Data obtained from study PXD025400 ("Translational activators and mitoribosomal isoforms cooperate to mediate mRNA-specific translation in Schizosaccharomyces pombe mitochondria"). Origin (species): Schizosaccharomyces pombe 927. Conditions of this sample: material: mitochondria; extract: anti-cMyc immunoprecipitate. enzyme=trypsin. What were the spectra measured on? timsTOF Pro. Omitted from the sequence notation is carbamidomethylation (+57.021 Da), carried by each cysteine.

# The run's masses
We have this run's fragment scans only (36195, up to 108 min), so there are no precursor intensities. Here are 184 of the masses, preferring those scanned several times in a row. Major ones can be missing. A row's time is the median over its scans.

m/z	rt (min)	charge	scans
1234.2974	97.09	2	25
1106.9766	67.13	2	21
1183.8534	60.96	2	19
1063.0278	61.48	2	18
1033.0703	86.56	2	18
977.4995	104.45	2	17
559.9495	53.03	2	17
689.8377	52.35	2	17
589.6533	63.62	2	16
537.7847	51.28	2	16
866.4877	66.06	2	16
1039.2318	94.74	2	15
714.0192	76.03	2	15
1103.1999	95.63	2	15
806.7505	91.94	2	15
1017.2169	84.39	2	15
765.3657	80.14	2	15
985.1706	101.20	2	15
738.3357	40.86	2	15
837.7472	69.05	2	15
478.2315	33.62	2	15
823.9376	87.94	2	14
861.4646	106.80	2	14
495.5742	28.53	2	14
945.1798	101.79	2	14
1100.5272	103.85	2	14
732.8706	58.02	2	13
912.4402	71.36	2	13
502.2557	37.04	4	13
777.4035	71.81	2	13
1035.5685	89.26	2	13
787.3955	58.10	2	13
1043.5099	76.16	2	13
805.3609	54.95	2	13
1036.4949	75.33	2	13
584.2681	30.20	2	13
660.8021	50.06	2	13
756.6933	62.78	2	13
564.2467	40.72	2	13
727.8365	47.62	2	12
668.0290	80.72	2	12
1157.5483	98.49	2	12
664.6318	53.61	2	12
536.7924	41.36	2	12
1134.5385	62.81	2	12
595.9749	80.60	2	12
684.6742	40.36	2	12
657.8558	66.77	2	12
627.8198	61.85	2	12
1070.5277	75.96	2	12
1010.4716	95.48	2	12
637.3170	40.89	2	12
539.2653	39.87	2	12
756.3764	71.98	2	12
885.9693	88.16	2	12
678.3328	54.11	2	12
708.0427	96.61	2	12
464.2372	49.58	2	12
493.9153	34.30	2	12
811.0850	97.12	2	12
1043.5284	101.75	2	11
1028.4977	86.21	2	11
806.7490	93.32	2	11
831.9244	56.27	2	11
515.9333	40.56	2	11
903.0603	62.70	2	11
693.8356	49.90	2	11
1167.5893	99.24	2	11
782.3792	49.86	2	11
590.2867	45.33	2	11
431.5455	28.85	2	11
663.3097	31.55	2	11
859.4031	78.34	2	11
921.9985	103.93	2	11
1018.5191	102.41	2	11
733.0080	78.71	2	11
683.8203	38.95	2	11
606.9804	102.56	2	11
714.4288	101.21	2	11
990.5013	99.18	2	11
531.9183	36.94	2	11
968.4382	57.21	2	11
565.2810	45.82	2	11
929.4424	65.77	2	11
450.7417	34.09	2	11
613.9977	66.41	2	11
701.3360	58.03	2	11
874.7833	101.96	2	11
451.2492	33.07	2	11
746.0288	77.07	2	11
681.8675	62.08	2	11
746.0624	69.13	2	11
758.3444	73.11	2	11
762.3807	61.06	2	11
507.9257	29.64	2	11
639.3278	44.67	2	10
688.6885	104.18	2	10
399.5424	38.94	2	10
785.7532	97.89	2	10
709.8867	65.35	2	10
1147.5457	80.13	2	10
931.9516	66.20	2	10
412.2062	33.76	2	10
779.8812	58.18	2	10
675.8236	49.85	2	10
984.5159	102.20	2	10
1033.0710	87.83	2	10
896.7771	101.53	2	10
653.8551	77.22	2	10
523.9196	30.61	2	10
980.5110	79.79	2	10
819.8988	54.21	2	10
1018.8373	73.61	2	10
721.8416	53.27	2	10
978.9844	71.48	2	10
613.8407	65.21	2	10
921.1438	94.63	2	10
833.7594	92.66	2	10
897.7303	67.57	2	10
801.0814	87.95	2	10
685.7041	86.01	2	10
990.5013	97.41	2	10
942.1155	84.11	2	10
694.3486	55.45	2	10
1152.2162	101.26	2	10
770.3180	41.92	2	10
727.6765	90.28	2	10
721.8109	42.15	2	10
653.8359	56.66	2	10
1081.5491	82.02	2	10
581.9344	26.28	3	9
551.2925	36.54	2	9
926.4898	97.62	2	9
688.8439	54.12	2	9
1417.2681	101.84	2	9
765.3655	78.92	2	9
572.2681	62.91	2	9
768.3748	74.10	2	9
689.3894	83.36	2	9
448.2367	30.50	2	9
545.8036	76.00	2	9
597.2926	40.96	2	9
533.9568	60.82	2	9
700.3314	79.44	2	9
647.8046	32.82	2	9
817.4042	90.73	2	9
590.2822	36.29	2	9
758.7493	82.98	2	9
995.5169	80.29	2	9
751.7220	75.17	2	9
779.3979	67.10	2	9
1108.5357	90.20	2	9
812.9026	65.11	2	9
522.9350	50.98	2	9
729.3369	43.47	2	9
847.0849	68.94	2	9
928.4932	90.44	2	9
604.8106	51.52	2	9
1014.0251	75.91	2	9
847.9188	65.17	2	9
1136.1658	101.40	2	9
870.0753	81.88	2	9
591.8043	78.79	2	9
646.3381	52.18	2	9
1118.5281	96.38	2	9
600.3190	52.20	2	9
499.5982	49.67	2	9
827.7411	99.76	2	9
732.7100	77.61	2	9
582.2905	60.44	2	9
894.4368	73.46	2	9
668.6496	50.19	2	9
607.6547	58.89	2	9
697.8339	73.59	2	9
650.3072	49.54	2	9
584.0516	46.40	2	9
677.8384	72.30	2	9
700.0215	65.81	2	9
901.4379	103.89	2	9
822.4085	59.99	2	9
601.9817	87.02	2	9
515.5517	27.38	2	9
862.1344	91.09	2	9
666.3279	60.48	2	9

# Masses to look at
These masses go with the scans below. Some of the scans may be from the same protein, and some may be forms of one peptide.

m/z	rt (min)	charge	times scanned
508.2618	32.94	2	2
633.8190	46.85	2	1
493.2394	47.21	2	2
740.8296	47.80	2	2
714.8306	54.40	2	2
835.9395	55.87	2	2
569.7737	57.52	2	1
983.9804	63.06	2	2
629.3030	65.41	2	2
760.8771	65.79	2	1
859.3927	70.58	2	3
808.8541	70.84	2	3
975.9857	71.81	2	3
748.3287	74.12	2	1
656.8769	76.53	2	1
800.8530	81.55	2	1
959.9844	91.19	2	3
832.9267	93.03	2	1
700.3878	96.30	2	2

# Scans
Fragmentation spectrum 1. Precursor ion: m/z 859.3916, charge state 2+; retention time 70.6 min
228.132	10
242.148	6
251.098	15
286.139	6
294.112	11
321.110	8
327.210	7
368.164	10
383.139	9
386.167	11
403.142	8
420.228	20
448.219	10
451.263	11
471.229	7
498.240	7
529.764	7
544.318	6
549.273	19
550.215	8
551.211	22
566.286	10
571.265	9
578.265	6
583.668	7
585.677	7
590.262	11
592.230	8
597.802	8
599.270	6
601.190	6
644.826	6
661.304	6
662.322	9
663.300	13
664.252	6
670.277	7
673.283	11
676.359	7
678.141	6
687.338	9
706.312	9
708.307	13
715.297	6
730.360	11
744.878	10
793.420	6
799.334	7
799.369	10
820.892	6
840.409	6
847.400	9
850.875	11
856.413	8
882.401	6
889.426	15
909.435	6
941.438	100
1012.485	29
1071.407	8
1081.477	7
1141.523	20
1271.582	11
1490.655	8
Proposed peptide: NLGYEEAPDYDYLR
Chance of being right: 99%
Also possible: none found
Source protein: Casein kinase I homolog 3 (cki3, O74135)
Peak annotations: {"228.132": "b2", "420.228": "a4", "448.219": "b4", "451.263": "y3", "471.229": "y7^2+", "549.273": "y4-NH3", "566.286": "y4", "571.265": "y9^2+", "706.312": "b6", "708.307": "y11-H2O^2+", "850.875": "parent-NH3^2+", "941.438": "y7", "1012.485": "y8", "1141.523": "y9", "1490.655": "y12"}

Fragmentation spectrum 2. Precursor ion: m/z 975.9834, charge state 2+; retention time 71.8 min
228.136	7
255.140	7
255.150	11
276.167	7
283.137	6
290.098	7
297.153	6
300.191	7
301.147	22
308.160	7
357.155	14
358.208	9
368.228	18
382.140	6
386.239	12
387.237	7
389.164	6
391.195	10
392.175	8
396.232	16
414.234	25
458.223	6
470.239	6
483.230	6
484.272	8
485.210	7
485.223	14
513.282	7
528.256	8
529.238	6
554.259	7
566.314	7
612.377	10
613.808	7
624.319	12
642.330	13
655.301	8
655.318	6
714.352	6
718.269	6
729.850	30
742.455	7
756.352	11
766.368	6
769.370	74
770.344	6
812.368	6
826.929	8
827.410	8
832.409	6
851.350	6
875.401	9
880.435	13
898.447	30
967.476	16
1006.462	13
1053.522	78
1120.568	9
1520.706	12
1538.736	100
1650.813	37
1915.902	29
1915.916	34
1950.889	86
Proposed peptide: GGSVLPMQQPSLTTYESR
Chance of being right: 90%
Also possible: none found
Source protein: Alpha-glucosidase (agl1, Q9C0Y4)
Peak annotations: {"283.137": "b4-H2O", "300.191": "internal SVL", "301.147": "b4", "386.239": "a5", "391.195": "y3", "396.232": "b5-H2O", "414.234": "b5", "554.259": "y4", "624.319": "b7-H2O", "642.330": "b7", "655.301": "y5", "655.318": "y11^2+", "756.352": "y6", "769.370": "y13^2+", "880.435": "b9-H2O", "898.447": "b9", "967.476": "parent-NH3^2+", "1053.522": "y9", "1520.706": "y13-NH3", "1650.813": "y14"}

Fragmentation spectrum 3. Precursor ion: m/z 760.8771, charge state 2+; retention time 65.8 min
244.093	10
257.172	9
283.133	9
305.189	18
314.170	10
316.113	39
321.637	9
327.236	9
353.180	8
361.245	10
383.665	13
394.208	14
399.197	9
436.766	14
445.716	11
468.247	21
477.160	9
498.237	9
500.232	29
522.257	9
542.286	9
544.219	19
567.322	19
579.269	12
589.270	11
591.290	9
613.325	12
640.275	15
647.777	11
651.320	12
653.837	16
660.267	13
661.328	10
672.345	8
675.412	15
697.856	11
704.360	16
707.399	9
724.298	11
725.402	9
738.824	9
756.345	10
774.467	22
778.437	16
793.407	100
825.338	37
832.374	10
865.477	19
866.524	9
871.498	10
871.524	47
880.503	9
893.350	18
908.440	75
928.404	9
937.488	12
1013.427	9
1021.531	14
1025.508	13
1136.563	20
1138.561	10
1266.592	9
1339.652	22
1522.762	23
Proposed peptide: AIAEDLDPEVYGTK
Chance of being right: 90%
Also possible: none found
Source protein: tRNA (guanine(26)-N(2))-dimethyltransferase (trm1, Q9P804)
Peak annotations: {"305.189": "y3", "445.716": "y8-H2O^2+", "468.247": "y4", "500.232": "b5", "567.322": "y5", "613.325": "b6", "793.407": "y7", "908.440": "y8", "1021.531": "y9", "1136.563": "y10"}

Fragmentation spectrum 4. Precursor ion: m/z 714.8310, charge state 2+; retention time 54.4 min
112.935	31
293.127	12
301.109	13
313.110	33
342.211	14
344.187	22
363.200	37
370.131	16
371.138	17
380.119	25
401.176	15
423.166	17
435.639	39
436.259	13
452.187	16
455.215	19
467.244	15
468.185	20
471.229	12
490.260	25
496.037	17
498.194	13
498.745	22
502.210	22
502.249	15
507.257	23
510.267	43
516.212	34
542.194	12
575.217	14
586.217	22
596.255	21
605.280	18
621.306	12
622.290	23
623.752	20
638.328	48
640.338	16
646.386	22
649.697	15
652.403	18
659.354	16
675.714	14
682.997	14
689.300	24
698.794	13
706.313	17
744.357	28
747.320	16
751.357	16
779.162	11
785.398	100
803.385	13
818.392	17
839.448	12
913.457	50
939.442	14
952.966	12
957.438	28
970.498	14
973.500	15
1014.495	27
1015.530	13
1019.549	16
Proposed peptide: DANNTQFQFTSR
Chance of being right: 99%
Also possible: none found
Source protein: Alpha-glucosidase (agl1, Q9C0Y4)
Peak annotations: {"363.200": "y3", "401.176": "internal ANNT", "498.194": "b5-H2O", "498.745": "y8-H2O^2+", "510.267": "y4", "516.212": "b5", "621.306": "y5-NH3", "638.328": "y5", "706.313": "parent-NH3^2+", "785.398": "y6", "913.457": "y7", "1014.495": "y8"}

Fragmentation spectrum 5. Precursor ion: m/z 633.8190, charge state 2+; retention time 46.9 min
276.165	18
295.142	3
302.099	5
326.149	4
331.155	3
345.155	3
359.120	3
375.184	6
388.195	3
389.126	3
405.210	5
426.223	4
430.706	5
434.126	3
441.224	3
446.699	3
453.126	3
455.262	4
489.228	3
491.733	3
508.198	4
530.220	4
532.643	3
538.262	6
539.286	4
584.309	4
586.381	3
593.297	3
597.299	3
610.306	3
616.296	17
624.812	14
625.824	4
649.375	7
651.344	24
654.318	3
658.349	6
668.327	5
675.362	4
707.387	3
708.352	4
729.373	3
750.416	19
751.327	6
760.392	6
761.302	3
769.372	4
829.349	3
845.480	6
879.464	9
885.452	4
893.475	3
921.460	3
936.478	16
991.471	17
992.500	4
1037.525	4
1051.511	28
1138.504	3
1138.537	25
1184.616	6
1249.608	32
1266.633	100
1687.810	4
Proposed peptide: KSDGEVLFDTR
Chance of being right: 99%
Also possible: none found
Source protein: Alpha-glucosidase (agl1, Q9C0Y4)
Peak annotations: {"276.165": "y2", "302.099": "internal DGE", "331.155": "b3", "538.262": "y4", "616.296": "b6", "624.812": "parent-H2O^2+", "651.344": "y5", "729.373": "b7", "750.416": "y6", "879.464": "y7", "936.478": "y8", "991.471": "b9", "1051.511": "y9", "1138.537": "y10", "1266.633": "parent"}

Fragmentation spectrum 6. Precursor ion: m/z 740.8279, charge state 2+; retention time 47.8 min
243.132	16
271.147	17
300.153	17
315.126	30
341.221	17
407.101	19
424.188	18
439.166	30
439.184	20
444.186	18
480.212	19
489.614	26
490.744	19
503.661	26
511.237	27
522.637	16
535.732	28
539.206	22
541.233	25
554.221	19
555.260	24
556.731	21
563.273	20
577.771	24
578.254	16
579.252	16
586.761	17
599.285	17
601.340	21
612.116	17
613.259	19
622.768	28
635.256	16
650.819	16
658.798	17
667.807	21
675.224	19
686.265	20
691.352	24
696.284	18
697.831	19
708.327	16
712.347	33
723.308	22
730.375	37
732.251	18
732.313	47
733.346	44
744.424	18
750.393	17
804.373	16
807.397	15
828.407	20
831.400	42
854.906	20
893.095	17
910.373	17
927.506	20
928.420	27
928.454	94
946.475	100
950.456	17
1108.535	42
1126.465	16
Proposed peptide: YQM[+15.9949]NPTENWGPK
Chance of being right: 90%
Also possible: none found
Source protein: tRNA (guanine(26)-N(2))-dimethyltransferase (trm1, Q9P804)
Peak annotations: {"439.166": "b3", "586.761": "y10-NH3^2+", "712.347": "y6-H2O", "732.313": "parent-NH3^2+", "831.400": "y7", "928.454": "y8"}

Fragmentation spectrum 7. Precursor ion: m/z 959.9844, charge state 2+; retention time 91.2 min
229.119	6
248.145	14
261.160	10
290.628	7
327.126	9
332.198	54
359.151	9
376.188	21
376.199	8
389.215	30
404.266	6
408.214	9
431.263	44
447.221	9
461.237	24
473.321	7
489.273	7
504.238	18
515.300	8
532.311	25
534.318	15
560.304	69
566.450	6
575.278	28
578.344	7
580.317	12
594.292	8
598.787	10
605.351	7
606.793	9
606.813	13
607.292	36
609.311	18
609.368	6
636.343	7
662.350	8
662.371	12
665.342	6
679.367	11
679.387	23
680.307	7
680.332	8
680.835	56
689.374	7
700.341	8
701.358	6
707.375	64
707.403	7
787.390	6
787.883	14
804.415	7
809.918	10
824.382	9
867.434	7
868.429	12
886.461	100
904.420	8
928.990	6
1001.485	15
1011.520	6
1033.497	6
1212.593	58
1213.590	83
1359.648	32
Proposed peptide: ALFVEFPNDPTLADVDR
Chance of being right: 99%
Also possible: none found
Source protein: Alpha-glucosidase (agl1, Q9C0Y4)
Peak annotations: {"229.119": "internal VE", "261.160": "internal LF", "332.198": "b3", "376.188": "internal FVE", "389.215": "y3", "431.263": "b4", "489.273": "internal LFVE", "504.238": "y4", "532.311": "a5", "560.304": "b5", "575.278": "y5", "606.793": "y11^2+", "680.332": "y12^2+", "689.374": "b6-H2O", "707.375": "b6", "804.415": "b7", "886.461": "y8", "1001.485": "y9", "1033.497": "b9", "1212.593": "y11", "1213.590": "b11-H2O", "1359.648": "y12"}

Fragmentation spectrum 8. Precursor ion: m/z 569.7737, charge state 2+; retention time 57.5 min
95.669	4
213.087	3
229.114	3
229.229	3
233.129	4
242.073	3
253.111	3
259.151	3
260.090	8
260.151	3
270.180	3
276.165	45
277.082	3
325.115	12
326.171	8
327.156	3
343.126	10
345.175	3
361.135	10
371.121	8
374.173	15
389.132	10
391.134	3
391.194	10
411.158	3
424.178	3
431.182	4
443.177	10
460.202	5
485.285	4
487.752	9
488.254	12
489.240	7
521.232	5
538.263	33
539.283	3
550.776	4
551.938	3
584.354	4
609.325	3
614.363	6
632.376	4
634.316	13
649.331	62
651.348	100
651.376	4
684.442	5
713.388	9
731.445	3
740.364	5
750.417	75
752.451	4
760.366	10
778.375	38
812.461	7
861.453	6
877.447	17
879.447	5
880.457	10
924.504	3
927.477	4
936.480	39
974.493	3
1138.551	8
Compared with scan 5, the neutral mass is about 128.09 Da lighter. Shared peaks include scan 5's y2, y4, y5, y6 and y8.
Proposed peptide: SDGEVLFDTR
Chance of being right: 99%
Also possible: none found
Source protein: Alpha-glucosidase (agl1, Q9C0Y4) (or a close relative)
Peak annotations: {"260.090": "b3", "276.165": "y2", "361.135": "a4", "371.121": "b4-H2O", "389.132": "b4", "391.194": "y3", "521.232": "y4-NH3", "538.263": "y4", "634.316": "y5-NH3", "651.348": "y5", "750.417": "y6", "861.453": "y7-H2O", "936.480": "y8"}

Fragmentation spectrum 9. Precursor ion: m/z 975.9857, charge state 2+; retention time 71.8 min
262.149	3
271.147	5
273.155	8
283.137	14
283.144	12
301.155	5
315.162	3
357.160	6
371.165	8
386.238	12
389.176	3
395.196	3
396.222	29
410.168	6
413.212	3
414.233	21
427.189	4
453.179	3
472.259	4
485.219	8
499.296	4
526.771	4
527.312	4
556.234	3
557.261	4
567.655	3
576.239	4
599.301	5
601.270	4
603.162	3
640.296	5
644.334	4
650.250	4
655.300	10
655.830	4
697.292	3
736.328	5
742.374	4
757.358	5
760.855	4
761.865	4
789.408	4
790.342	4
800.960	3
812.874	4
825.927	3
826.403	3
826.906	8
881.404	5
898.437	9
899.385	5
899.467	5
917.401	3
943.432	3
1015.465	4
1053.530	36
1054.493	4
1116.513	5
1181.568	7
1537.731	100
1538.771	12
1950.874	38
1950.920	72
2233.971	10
Same precursor as scan 2 and at about the same time. Recurring here: scan 2's b4, b5, b9, y5 and y9.
Proposed peptide: GGSVLPMQQPSLTTYESR
Chance of being right: 90%
Also possible: none found
Source protein: Alpha-glucosidase (agl1, Q9C0Y4)
Peak annotations: {"262.149": "y2", "273.155": "a4", "283.137": "b4-H2O", "301.155": "b4", "357.160": "internal PMQ", "386.238": "a5", "396.222": "b5-H2O", "414.233": "b5", "485.219": "internal PMQQ", "655.300": "y5", "760.855": "y13-NH3^2+", "825.927": "y14^2+", "881.404": "b9-NH3", "898.437": "b9", "1053.530": "y9", "1181.568": "y10", "1537.731": "y13"}

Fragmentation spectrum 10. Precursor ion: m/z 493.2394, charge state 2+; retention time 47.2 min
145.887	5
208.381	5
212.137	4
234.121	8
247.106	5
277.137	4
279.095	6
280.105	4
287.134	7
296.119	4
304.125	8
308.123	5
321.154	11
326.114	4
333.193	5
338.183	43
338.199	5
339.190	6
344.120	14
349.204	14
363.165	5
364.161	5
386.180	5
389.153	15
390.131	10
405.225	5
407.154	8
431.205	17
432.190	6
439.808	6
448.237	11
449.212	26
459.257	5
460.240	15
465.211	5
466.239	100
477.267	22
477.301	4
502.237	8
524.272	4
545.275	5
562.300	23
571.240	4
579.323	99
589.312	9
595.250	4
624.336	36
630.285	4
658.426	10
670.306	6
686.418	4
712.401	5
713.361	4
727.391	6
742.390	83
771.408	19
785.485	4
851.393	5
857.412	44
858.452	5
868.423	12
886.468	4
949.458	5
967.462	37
Proposed peptide: QDYLQYR
Chance of being right: 99%
Also possible: none found
Source protein: Alpha-glucosidase (agl1, Q9C0Y4)
Peak annotations: {"279.095": "internal DY", "321.154": "y2-NH3", "338.183": "y2", "390.131": "b3-NH3", "407.154": "b3", "449.212": "y3-NH3", "466.239": "y3", "562.300": "y4-NH3", "579.323": "y4", "630.285": "b5-H2O", "742.390": "y5", "857.412": "y6"}
Likely interfering peptide: TNFFQTTK (2+, m/z 493.75): y3 349.204, b3 363.165, y4 477.267, y5 624.336

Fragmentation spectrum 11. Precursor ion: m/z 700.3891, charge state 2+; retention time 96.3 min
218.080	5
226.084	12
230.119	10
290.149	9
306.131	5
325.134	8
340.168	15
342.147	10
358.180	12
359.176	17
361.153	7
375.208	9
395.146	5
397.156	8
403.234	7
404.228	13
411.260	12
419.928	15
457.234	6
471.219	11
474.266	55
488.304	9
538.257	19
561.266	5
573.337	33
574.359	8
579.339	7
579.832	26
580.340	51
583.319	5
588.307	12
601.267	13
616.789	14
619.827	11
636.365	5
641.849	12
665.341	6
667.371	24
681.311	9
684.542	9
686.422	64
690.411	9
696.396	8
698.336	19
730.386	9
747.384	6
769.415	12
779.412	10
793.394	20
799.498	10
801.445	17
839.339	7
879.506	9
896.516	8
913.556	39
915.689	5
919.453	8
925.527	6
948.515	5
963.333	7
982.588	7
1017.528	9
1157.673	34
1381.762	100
Proposed peptide: QNPFNLLVALDR
Chance of being right: 99%
Also possible: none found
Source protein: Alpha-glucosidase (agl1, Q9C0Y4)
Peak annotations: {"226.084": "b2-NH3", "290.149": "y2", "340.168": "b3", "403.234": "y3", "457.234": "y4-NH3", "474.266": "y4", "573.337": "y5", "579.339": "y10^2+", "601.267": "b5", "636.365": "y11^2+", "686.422": "y6", "799.498": "y7", "896.516": "y8-NH3", "913.556": "y8", "1157.673": "y10"}

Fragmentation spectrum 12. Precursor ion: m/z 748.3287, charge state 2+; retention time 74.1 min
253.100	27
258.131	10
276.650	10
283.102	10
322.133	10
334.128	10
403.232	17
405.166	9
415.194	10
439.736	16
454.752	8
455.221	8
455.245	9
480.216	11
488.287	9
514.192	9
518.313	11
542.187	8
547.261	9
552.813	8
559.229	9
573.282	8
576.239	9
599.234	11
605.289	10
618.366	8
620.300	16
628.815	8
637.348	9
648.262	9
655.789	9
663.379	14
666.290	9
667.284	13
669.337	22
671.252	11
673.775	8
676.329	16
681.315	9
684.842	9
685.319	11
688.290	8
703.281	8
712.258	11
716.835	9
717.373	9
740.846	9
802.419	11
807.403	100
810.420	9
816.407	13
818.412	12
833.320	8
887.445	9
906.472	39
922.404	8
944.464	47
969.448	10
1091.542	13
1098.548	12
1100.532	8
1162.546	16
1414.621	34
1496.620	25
Proposed peptide: WM[+15.9949]AM[+15.9949]GAFSPFYR
Chance of being right: 90%
Also possible: none found
Source protein: Alpha-glucosidase (agl1, Q9C0Y4)
Peak annotations: {"334.128": "b2", "405.166": "b3", "669.337": "y5", "816.407": "y6", "887.445": "y7", "944.464": "y8", "1098.548": "y10-CH4SO", "1162.546": "y10"}

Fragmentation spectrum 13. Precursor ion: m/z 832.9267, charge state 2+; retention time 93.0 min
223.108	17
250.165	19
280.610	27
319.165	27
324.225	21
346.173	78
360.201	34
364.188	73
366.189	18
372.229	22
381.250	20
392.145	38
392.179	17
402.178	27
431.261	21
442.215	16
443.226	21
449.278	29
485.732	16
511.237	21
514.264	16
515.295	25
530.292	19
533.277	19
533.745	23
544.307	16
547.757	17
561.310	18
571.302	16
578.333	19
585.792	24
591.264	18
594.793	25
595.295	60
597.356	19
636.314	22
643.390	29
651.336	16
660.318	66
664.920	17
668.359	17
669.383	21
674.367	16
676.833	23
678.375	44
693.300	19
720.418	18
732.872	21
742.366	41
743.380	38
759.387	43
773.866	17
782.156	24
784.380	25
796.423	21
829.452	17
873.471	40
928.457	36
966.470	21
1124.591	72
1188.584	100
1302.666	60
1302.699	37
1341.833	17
Proposed peptide: YSLLPYWYTIM[+15.9949]AK
Chance of being right: 90%
Also possible: none found
Source protein: Alpha-glucosidase (agl1, Q9C0Y4)
Peak annotations: {"223.108": "a2", "346.173": "b3-H2O", "364.188": "b3", "561.310": "y5-H2O", "585.792": "y9-H2O^2+", "594.793": "y9^2+", "651.336": "y10^2+", "928.457": "y7", "1188.584": "y9"}

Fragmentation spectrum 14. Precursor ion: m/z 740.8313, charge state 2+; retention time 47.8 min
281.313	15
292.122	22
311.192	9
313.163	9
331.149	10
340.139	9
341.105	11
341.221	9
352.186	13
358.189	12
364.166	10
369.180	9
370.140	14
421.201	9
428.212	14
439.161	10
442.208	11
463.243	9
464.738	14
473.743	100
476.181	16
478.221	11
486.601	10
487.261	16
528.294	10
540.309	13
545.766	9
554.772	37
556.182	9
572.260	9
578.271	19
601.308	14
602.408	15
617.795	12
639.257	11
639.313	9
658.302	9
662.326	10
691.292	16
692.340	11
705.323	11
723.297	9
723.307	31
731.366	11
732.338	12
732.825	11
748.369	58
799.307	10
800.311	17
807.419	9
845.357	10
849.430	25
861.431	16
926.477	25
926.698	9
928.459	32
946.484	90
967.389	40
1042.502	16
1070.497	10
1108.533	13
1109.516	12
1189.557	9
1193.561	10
Proposed peptide: YQM[+15.9949]NPTENWGPK
Chance of being right: 90%
Also possible: none found
Source protein: tRNA (guanine(26)-N(2))-dimethyltransferase (trm1, Q9P804)
Peak annotations: {"439.161": "b3", "464.738": "y8^2+", "487.261": "y4", "601.308": "y5", "928.459": "y8", "1042.502": "y9"}

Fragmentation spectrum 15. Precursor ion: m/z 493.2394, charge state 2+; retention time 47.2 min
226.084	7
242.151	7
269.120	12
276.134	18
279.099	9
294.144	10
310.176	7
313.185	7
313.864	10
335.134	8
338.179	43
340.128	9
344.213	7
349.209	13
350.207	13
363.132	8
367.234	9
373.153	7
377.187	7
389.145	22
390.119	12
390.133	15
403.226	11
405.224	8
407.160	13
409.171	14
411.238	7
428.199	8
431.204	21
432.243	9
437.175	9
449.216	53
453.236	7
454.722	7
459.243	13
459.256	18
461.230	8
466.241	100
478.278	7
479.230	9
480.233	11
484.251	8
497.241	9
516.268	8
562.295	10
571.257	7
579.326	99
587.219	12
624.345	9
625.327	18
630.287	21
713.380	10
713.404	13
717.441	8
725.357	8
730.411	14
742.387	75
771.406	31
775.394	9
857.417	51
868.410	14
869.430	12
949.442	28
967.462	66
Same precursor as scan 10 and at about the same time. Recurring here: scan 10's b3, y2, y3, y4, y5 and y6.
Proposed peptide: QDYLQYR
Chance of being right: 99%
Also possible: none found
Source protein: Alpha-glucosidase (agl1, Q9C0Y4)
Peak annotations: {"226.084": "b2-H2O", "242.151": "internal LQ", "279.099": "internal DY", "338.179": "y2", "389.145": "b3-H2O", "390.133": "b3-NH3", "407.160": "b3", "449.216": "y3-NH3", "466.241": "y3", "562.295": "y4-NH3", "579.326": "y4", "630.287": "b5-H2O", "725.357": "y5-NH3", "742.387": "y5", "857.417": "y6"}

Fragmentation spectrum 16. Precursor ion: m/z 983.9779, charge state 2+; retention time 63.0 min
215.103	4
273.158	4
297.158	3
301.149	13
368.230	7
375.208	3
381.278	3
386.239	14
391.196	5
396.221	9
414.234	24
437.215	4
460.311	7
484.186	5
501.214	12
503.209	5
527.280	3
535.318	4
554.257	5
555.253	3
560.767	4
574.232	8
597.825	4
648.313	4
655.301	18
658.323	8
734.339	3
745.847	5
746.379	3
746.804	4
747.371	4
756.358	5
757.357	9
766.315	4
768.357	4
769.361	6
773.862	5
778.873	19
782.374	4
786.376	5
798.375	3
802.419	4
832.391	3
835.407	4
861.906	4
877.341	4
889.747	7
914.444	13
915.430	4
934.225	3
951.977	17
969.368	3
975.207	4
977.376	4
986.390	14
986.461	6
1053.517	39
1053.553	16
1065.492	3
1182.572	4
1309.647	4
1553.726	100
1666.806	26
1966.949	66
Against scan 9, the neutral mass is about 15.98 Da heavier. Shared peaks include scan 9's b4, b5, y5 and y9. Moved by the same mass: scan 9's y13 to 1553.726.
Proposed peptide: GGSVLPM[+15.9949]QQPSLTTYESR
Chance of being right: 99%
Also possible: none found
Source protein: Alpha-glucosidase (agl1, Q9C0Y4)
Peak annotations: {"273.158": "a4", "301.149": "b4", "386.239": "a5", "391.196": "y3", "396.221": "b5-H2O", "414.234": "b5", "501.214": "internal PM[+15.9949]QQ", "554.257": "y4", "655.301": "y5", "658.323": "b7", "756.358": "y6", "768.357": "b8-H2O", "769.361": "b8-NH3", "786.376": "b8", "914.444": "b9", "951.977": "parent-CH4SO^2+", "1053.517": "y9", "1309.647": "y11", "1553.726": "y13", "1666.806": "y14", "1966.949": "parent"}

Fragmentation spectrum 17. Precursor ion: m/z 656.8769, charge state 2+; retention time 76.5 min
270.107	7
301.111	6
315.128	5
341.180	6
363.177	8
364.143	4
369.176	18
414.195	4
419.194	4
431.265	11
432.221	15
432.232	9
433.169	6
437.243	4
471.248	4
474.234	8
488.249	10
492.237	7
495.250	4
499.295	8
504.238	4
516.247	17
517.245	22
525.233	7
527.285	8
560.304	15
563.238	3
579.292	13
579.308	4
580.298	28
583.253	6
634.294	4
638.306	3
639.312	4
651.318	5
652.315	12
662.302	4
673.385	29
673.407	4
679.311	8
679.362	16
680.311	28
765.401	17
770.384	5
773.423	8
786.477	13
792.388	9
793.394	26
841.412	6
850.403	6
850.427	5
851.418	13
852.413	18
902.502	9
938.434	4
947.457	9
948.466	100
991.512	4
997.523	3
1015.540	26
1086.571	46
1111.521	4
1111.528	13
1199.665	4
Proposed peptide: ILANDLLENAVK
Chance of being right: 99%
Also possible: none found
Source protein: tRNA (guanine(26)-N(2))-dimethyltransferase (trm1, Q9P804)
Peak annotations: {"315.128": "internal ENA", "414.195": "internal LAND", "431.265": "y4", "471.248": "internal DLLE", "527.285": "b5", "560.304": "y5", "673.385": "y6", "786.477": "y7", "997.523": "y9-H2O", "1015.540": "y9", "1086.571": "y10", "1199.665": "y11"}

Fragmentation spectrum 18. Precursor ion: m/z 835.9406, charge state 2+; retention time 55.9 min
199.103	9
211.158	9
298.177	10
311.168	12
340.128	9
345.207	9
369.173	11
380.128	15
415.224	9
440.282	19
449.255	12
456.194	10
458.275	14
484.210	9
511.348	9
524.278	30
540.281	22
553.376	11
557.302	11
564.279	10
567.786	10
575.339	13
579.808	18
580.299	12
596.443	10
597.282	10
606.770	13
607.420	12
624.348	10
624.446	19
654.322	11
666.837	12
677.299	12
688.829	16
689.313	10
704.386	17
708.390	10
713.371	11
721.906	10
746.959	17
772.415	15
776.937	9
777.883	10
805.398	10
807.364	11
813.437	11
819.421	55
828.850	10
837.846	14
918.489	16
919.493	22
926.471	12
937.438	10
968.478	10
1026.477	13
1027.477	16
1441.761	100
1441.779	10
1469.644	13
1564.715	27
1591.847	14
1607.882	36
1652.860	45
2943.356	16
Proposed peptide: QTPVNNVVDASVATQK
Chance of being right: 90%
Also possible: none found
Source protein: Casein kinase I homolog 3 (cki3, O74135)
Peak annotations: {"298.177": "internal TPV", "540.281": "b5", "557.302": "y11-H2O^2+", "654.322": "b6", "704.386": "y7", "819.421": "y8", "918.489": "y9", "1441.761": "y14"}

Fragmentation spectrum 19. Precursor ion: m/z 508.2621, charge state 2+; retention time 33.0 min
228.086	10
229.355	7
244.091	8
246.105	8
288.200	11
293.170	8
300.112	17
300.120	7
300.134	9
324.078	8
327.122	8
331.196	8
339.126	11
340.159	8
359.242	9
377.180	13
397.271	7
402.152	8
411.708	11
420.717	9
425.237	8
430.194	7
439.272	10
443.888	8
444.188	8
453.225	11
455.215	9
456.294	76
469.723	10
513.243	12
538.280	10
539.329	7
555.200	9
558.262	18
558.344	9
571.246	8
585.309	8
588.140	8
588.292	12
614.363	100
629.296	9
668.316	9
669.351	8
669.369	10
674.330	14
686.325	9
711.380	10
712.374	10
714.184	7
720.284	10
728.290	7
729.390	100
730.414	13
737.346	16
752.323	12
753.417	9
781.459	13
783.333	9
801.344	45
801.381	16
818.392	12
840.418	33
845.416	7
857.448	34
Proposed peptide: ASQDGTPALR
Chance of being right: 99%
Also possible: none found
Source protein: Alpha-glucosidase (agl1, Q9C0Y4)
Peak annotations: {"359.242": "y3", "420.717": "y8-NH3^2+", "439.272": "y4-NH3", "456.294": "y4", "539.329": "y5-H2O", "614.363": "y6", "711.380": "y7-H2O", "729.390": "y7", "840.418": "y8-NH3", "857.448": "y8"}

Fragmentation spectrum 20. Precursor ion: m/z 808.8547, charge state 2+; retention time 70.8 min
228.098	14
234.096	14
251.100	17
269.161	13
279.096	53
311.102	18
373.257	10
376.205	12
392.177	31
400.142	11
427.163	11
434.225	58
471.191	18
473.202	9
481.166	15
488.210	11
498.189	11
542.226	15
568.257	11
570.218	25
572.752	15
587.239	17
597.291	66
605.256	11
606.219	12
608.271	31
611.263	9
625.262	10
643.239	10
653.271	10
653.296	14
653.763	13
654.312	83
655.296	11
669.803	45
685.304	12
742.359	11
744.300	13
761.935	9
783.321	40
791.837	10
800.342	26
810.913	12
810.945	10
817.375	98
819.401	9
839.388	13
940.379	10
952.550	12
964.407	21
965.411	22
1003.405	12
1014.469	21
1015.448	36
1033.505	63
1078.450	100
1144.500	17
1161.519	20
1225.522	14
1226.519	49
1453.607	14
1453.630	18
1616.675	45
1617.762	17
Proposed peptide: YDIFNM[+15.9949]YGYGETK
Chance of being right: 99%
Also possible: none found
Source protein: Alpha-glucosidase (agl1, Q9C0Y4)
Peak annotations: {"251.100": "a2", "279.096": "b2", "392.177": "b3", "434.225": "y4", "597.291": "y5", "653.296": "b5", "654.312": "y6", "669.803": "y11^2+", "800.342": "b6", "817.375": "y7", "964.407": "y8", "965.411": "y8 M+1", "1003.405": "b8-NH3", "1078.450": "y9", "1161.519": "y10-CH4SO", "1225.522": "y10", "1453.630": "y12"}

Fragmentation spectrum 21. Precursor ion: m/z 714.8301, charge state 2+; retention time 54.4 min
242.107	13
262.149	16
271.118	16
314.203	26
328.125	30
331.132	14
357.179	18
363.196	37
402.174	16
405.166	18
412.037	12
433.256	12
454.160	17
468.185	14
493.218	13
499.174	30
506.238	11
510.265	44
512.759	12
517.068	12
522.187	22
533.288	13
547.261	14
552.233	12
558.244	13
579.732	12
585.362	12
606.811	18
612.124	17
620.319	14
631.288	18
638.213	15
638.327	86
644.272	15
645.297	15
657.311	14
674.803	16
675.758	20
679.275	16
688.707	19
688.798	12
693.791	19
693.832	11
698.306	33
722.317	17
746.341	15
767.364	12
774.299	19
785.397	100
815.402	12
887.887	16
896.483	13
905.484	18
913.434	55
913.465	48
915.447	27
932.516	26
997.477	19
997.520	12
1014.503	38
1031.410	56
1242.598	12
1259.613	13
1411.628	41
The same precursor as scan 4 and at about the same time. Shared peaks include scan 4's y3, y4, y5, y6, y7 and y8.
Proposed peptide: DANNTQFQFTSR
Chance of being right: 99%
Also possible: none found
Source protein: Alpha-glucosidase (agl1, Q9C0Y4)
Peak annotations: {"262.149": "y2", "363.196": "y3", "499.174": "b5-NH3", "510.265": "y4", "620.319": "y5-H2O", "638.327": "y5", "644.272": "b6", "657.311": "y11^2+", "774.299": "b7-NH3", "785.397": "y6", "913.465": "y7", "997.477": "y8-NH3", "1014.503": "y8", "1242.598": "y10"}

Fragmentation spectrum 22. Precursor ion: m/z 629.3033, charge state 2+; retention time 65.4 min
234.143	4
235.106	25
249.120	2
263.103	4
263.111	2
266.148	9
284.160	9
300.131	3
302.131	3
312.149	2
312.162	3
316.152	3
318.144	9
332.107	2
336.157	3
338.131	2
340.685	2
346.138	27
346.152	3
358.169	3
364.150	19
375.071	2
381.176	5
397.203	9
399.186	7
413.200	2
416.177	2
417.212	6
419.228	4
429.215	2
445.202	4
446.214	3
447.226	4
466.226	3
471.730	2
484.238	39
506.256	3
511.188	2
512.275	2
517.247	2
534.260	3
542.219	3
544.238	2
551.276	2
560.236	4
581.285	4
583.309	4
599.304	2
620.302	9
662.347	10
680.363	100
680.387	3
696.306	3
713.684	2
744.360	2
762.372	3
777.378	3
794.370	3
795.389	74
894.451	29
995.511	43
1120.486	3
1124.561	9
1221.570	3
Proposed peptide: DFTVDPVSYSK
Chance of being right: 99%
Also possible: none found
Source protein: Alpha-glucosidase (agl1, Q9C0Y4)
Peak annotations: {"234.143": "y2", "235.106": "a2", "263.103": "b2", "266.148": "internal PVS-H2O", "284.160": "internal PVS", "316.152": "internal TVD", "336.157": "a3", "340.685": "y6^2+", "346.138": "b3-H2O", "364.150": "b3", "397.203": "y3", "399.186": "internal DPVS", "413.200": "internal TVDP", "445.202": "b4-H2O", "447.226": "internal PVSY", "466.226": "y4-H2O", "484.238": "y4", "534.260": "internal PVSYS", "560.236": "b5-H2O", "583.309": "y5", "620.302": "parent-H2O^2+", "662.347": "y6-H2O", "680.363": "y6", "777.378": "y7-H2O", "795.389": "y7", "894.451": "y8", "995.511": "y9", "1124.561": "y10-H2O"}

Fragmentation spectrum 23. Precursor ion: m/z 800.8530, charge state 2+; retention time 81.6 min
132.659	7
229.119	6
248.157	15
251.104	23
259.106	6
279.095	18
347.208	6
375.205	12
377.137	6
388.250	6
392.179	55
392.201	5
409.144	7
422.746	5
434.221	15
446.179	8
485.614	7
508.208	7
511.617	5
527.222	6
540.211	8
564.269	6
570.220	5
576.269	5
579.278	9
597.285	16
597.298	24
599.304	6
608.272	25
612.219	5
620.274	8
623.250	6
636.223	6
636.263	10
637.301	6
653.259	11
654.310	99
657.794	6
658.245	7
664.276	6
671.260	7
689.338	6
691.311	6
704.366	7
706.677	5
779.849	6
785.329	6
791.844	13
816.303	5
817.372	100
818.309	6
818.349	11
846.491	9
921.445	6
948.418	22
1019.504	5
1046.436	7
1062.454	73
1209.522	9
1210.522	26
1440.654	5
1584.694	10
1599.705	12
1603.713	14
Compared with scan 20, the neutral mass is about 16.00 Da lighter. The peaks in common include scan 20's b2, b3, y4, y5, y6 and y7. Moved by the same mass: scan 20's y8 to 948.418, y9 to 1062.454, y10 to 1209.522.
Proposed peptide: YDIFNMYGYGETK
Chance of being right: 99%
Also possible: none found
Source protein: Alpha-glucosidase (agl1, Q9C0Y4)
Peak annotations: {"229.119": "internal DI", "248.157": "y2", "251.104": "a2", "279.095": "b2", "392.179": "b3", "434.221": "y4", "579.278": "y5-H2O", "597.285": "y5", "636.263": "b5-NH3", "654.310": "y6", "791.844": "parent-H2O^2+", "817.372": "y7", "948.418": "y8", "1062.454": "y9", "1209.522": "y10"}

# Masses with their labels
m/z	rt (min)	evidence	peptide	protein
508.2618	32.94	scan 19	ASQDGTPALR	agl1
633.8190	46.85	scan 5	KSDGEVLFDTR	agl1
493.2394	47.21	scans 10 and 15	QDYLQYR	agl1
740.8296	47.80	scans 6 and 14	YQM[+15.9949]NPTENWGPK	trm1
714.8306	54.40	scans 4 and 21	DANNTQFQFTSR	agl1
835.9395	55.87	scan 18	QTPVNNVVDASVATQK	cki3
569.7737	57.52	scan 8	SDGEVLFDTR	agl1 (or a close relative)
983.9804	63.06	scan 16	GGSVLPM[+15.9949]QQPSLTTYESR	agl1
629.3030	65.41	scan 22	DFTVDPVSYSK	agl1
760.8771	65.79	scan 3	AIAEDLDPEVYGTK	trm1
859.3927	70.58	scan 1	NLGYEEAPDYDYLR	cki3
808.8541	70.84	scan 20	YDIFNM[+15.9949]YGYGETK	agl1
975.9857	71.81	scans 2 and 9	GGSVLPMQQPSLTTYESR	agl1
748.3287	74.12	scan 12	WM[+15.9949]AM[+15.9949]GAFSPFYR	agl1
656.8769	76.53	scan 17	ILANDLLENAVK	trm1
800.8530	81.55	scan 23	YDIFNMYGYGETK	agl1
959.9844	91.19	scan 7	ALFVEFPNDPTLADVDR	agl1
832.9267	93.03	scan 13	YSLLPYWYTIM[+15.9949]AK	agl1
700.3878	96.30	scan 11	QNPFNLLVALDR	agl1

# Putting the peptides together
- Scans 1 and 18: 2 peptides of Casein kinase I homolog 3 (cki3, O74135). These scans cover residues 265-278 and 350-365 of its 439 residues.
- Scans 2, 4, 5, 7, 8, 9, 10, 11, 12, 13, 15, 16, 19, 20, 21, 22 and 23: 12 peptides of Alpha-glucosidase (agl1, Q9C0Y4). These scans cover residues 114-125, 161-171, 274-280, 364-374, 599-611, 692-703, 733-772 and 837-866 of its 969 residues. 1 of the peptides could also come from a close relative.
- Scans 3, 6, 14 and 17: 3 peptides of tRNA (guanine(26)-N(2))-dimethyltransferase (trm1, Q9P804). These scans cover residues 151-162, 383-396 and 522-533 of its 548 residues.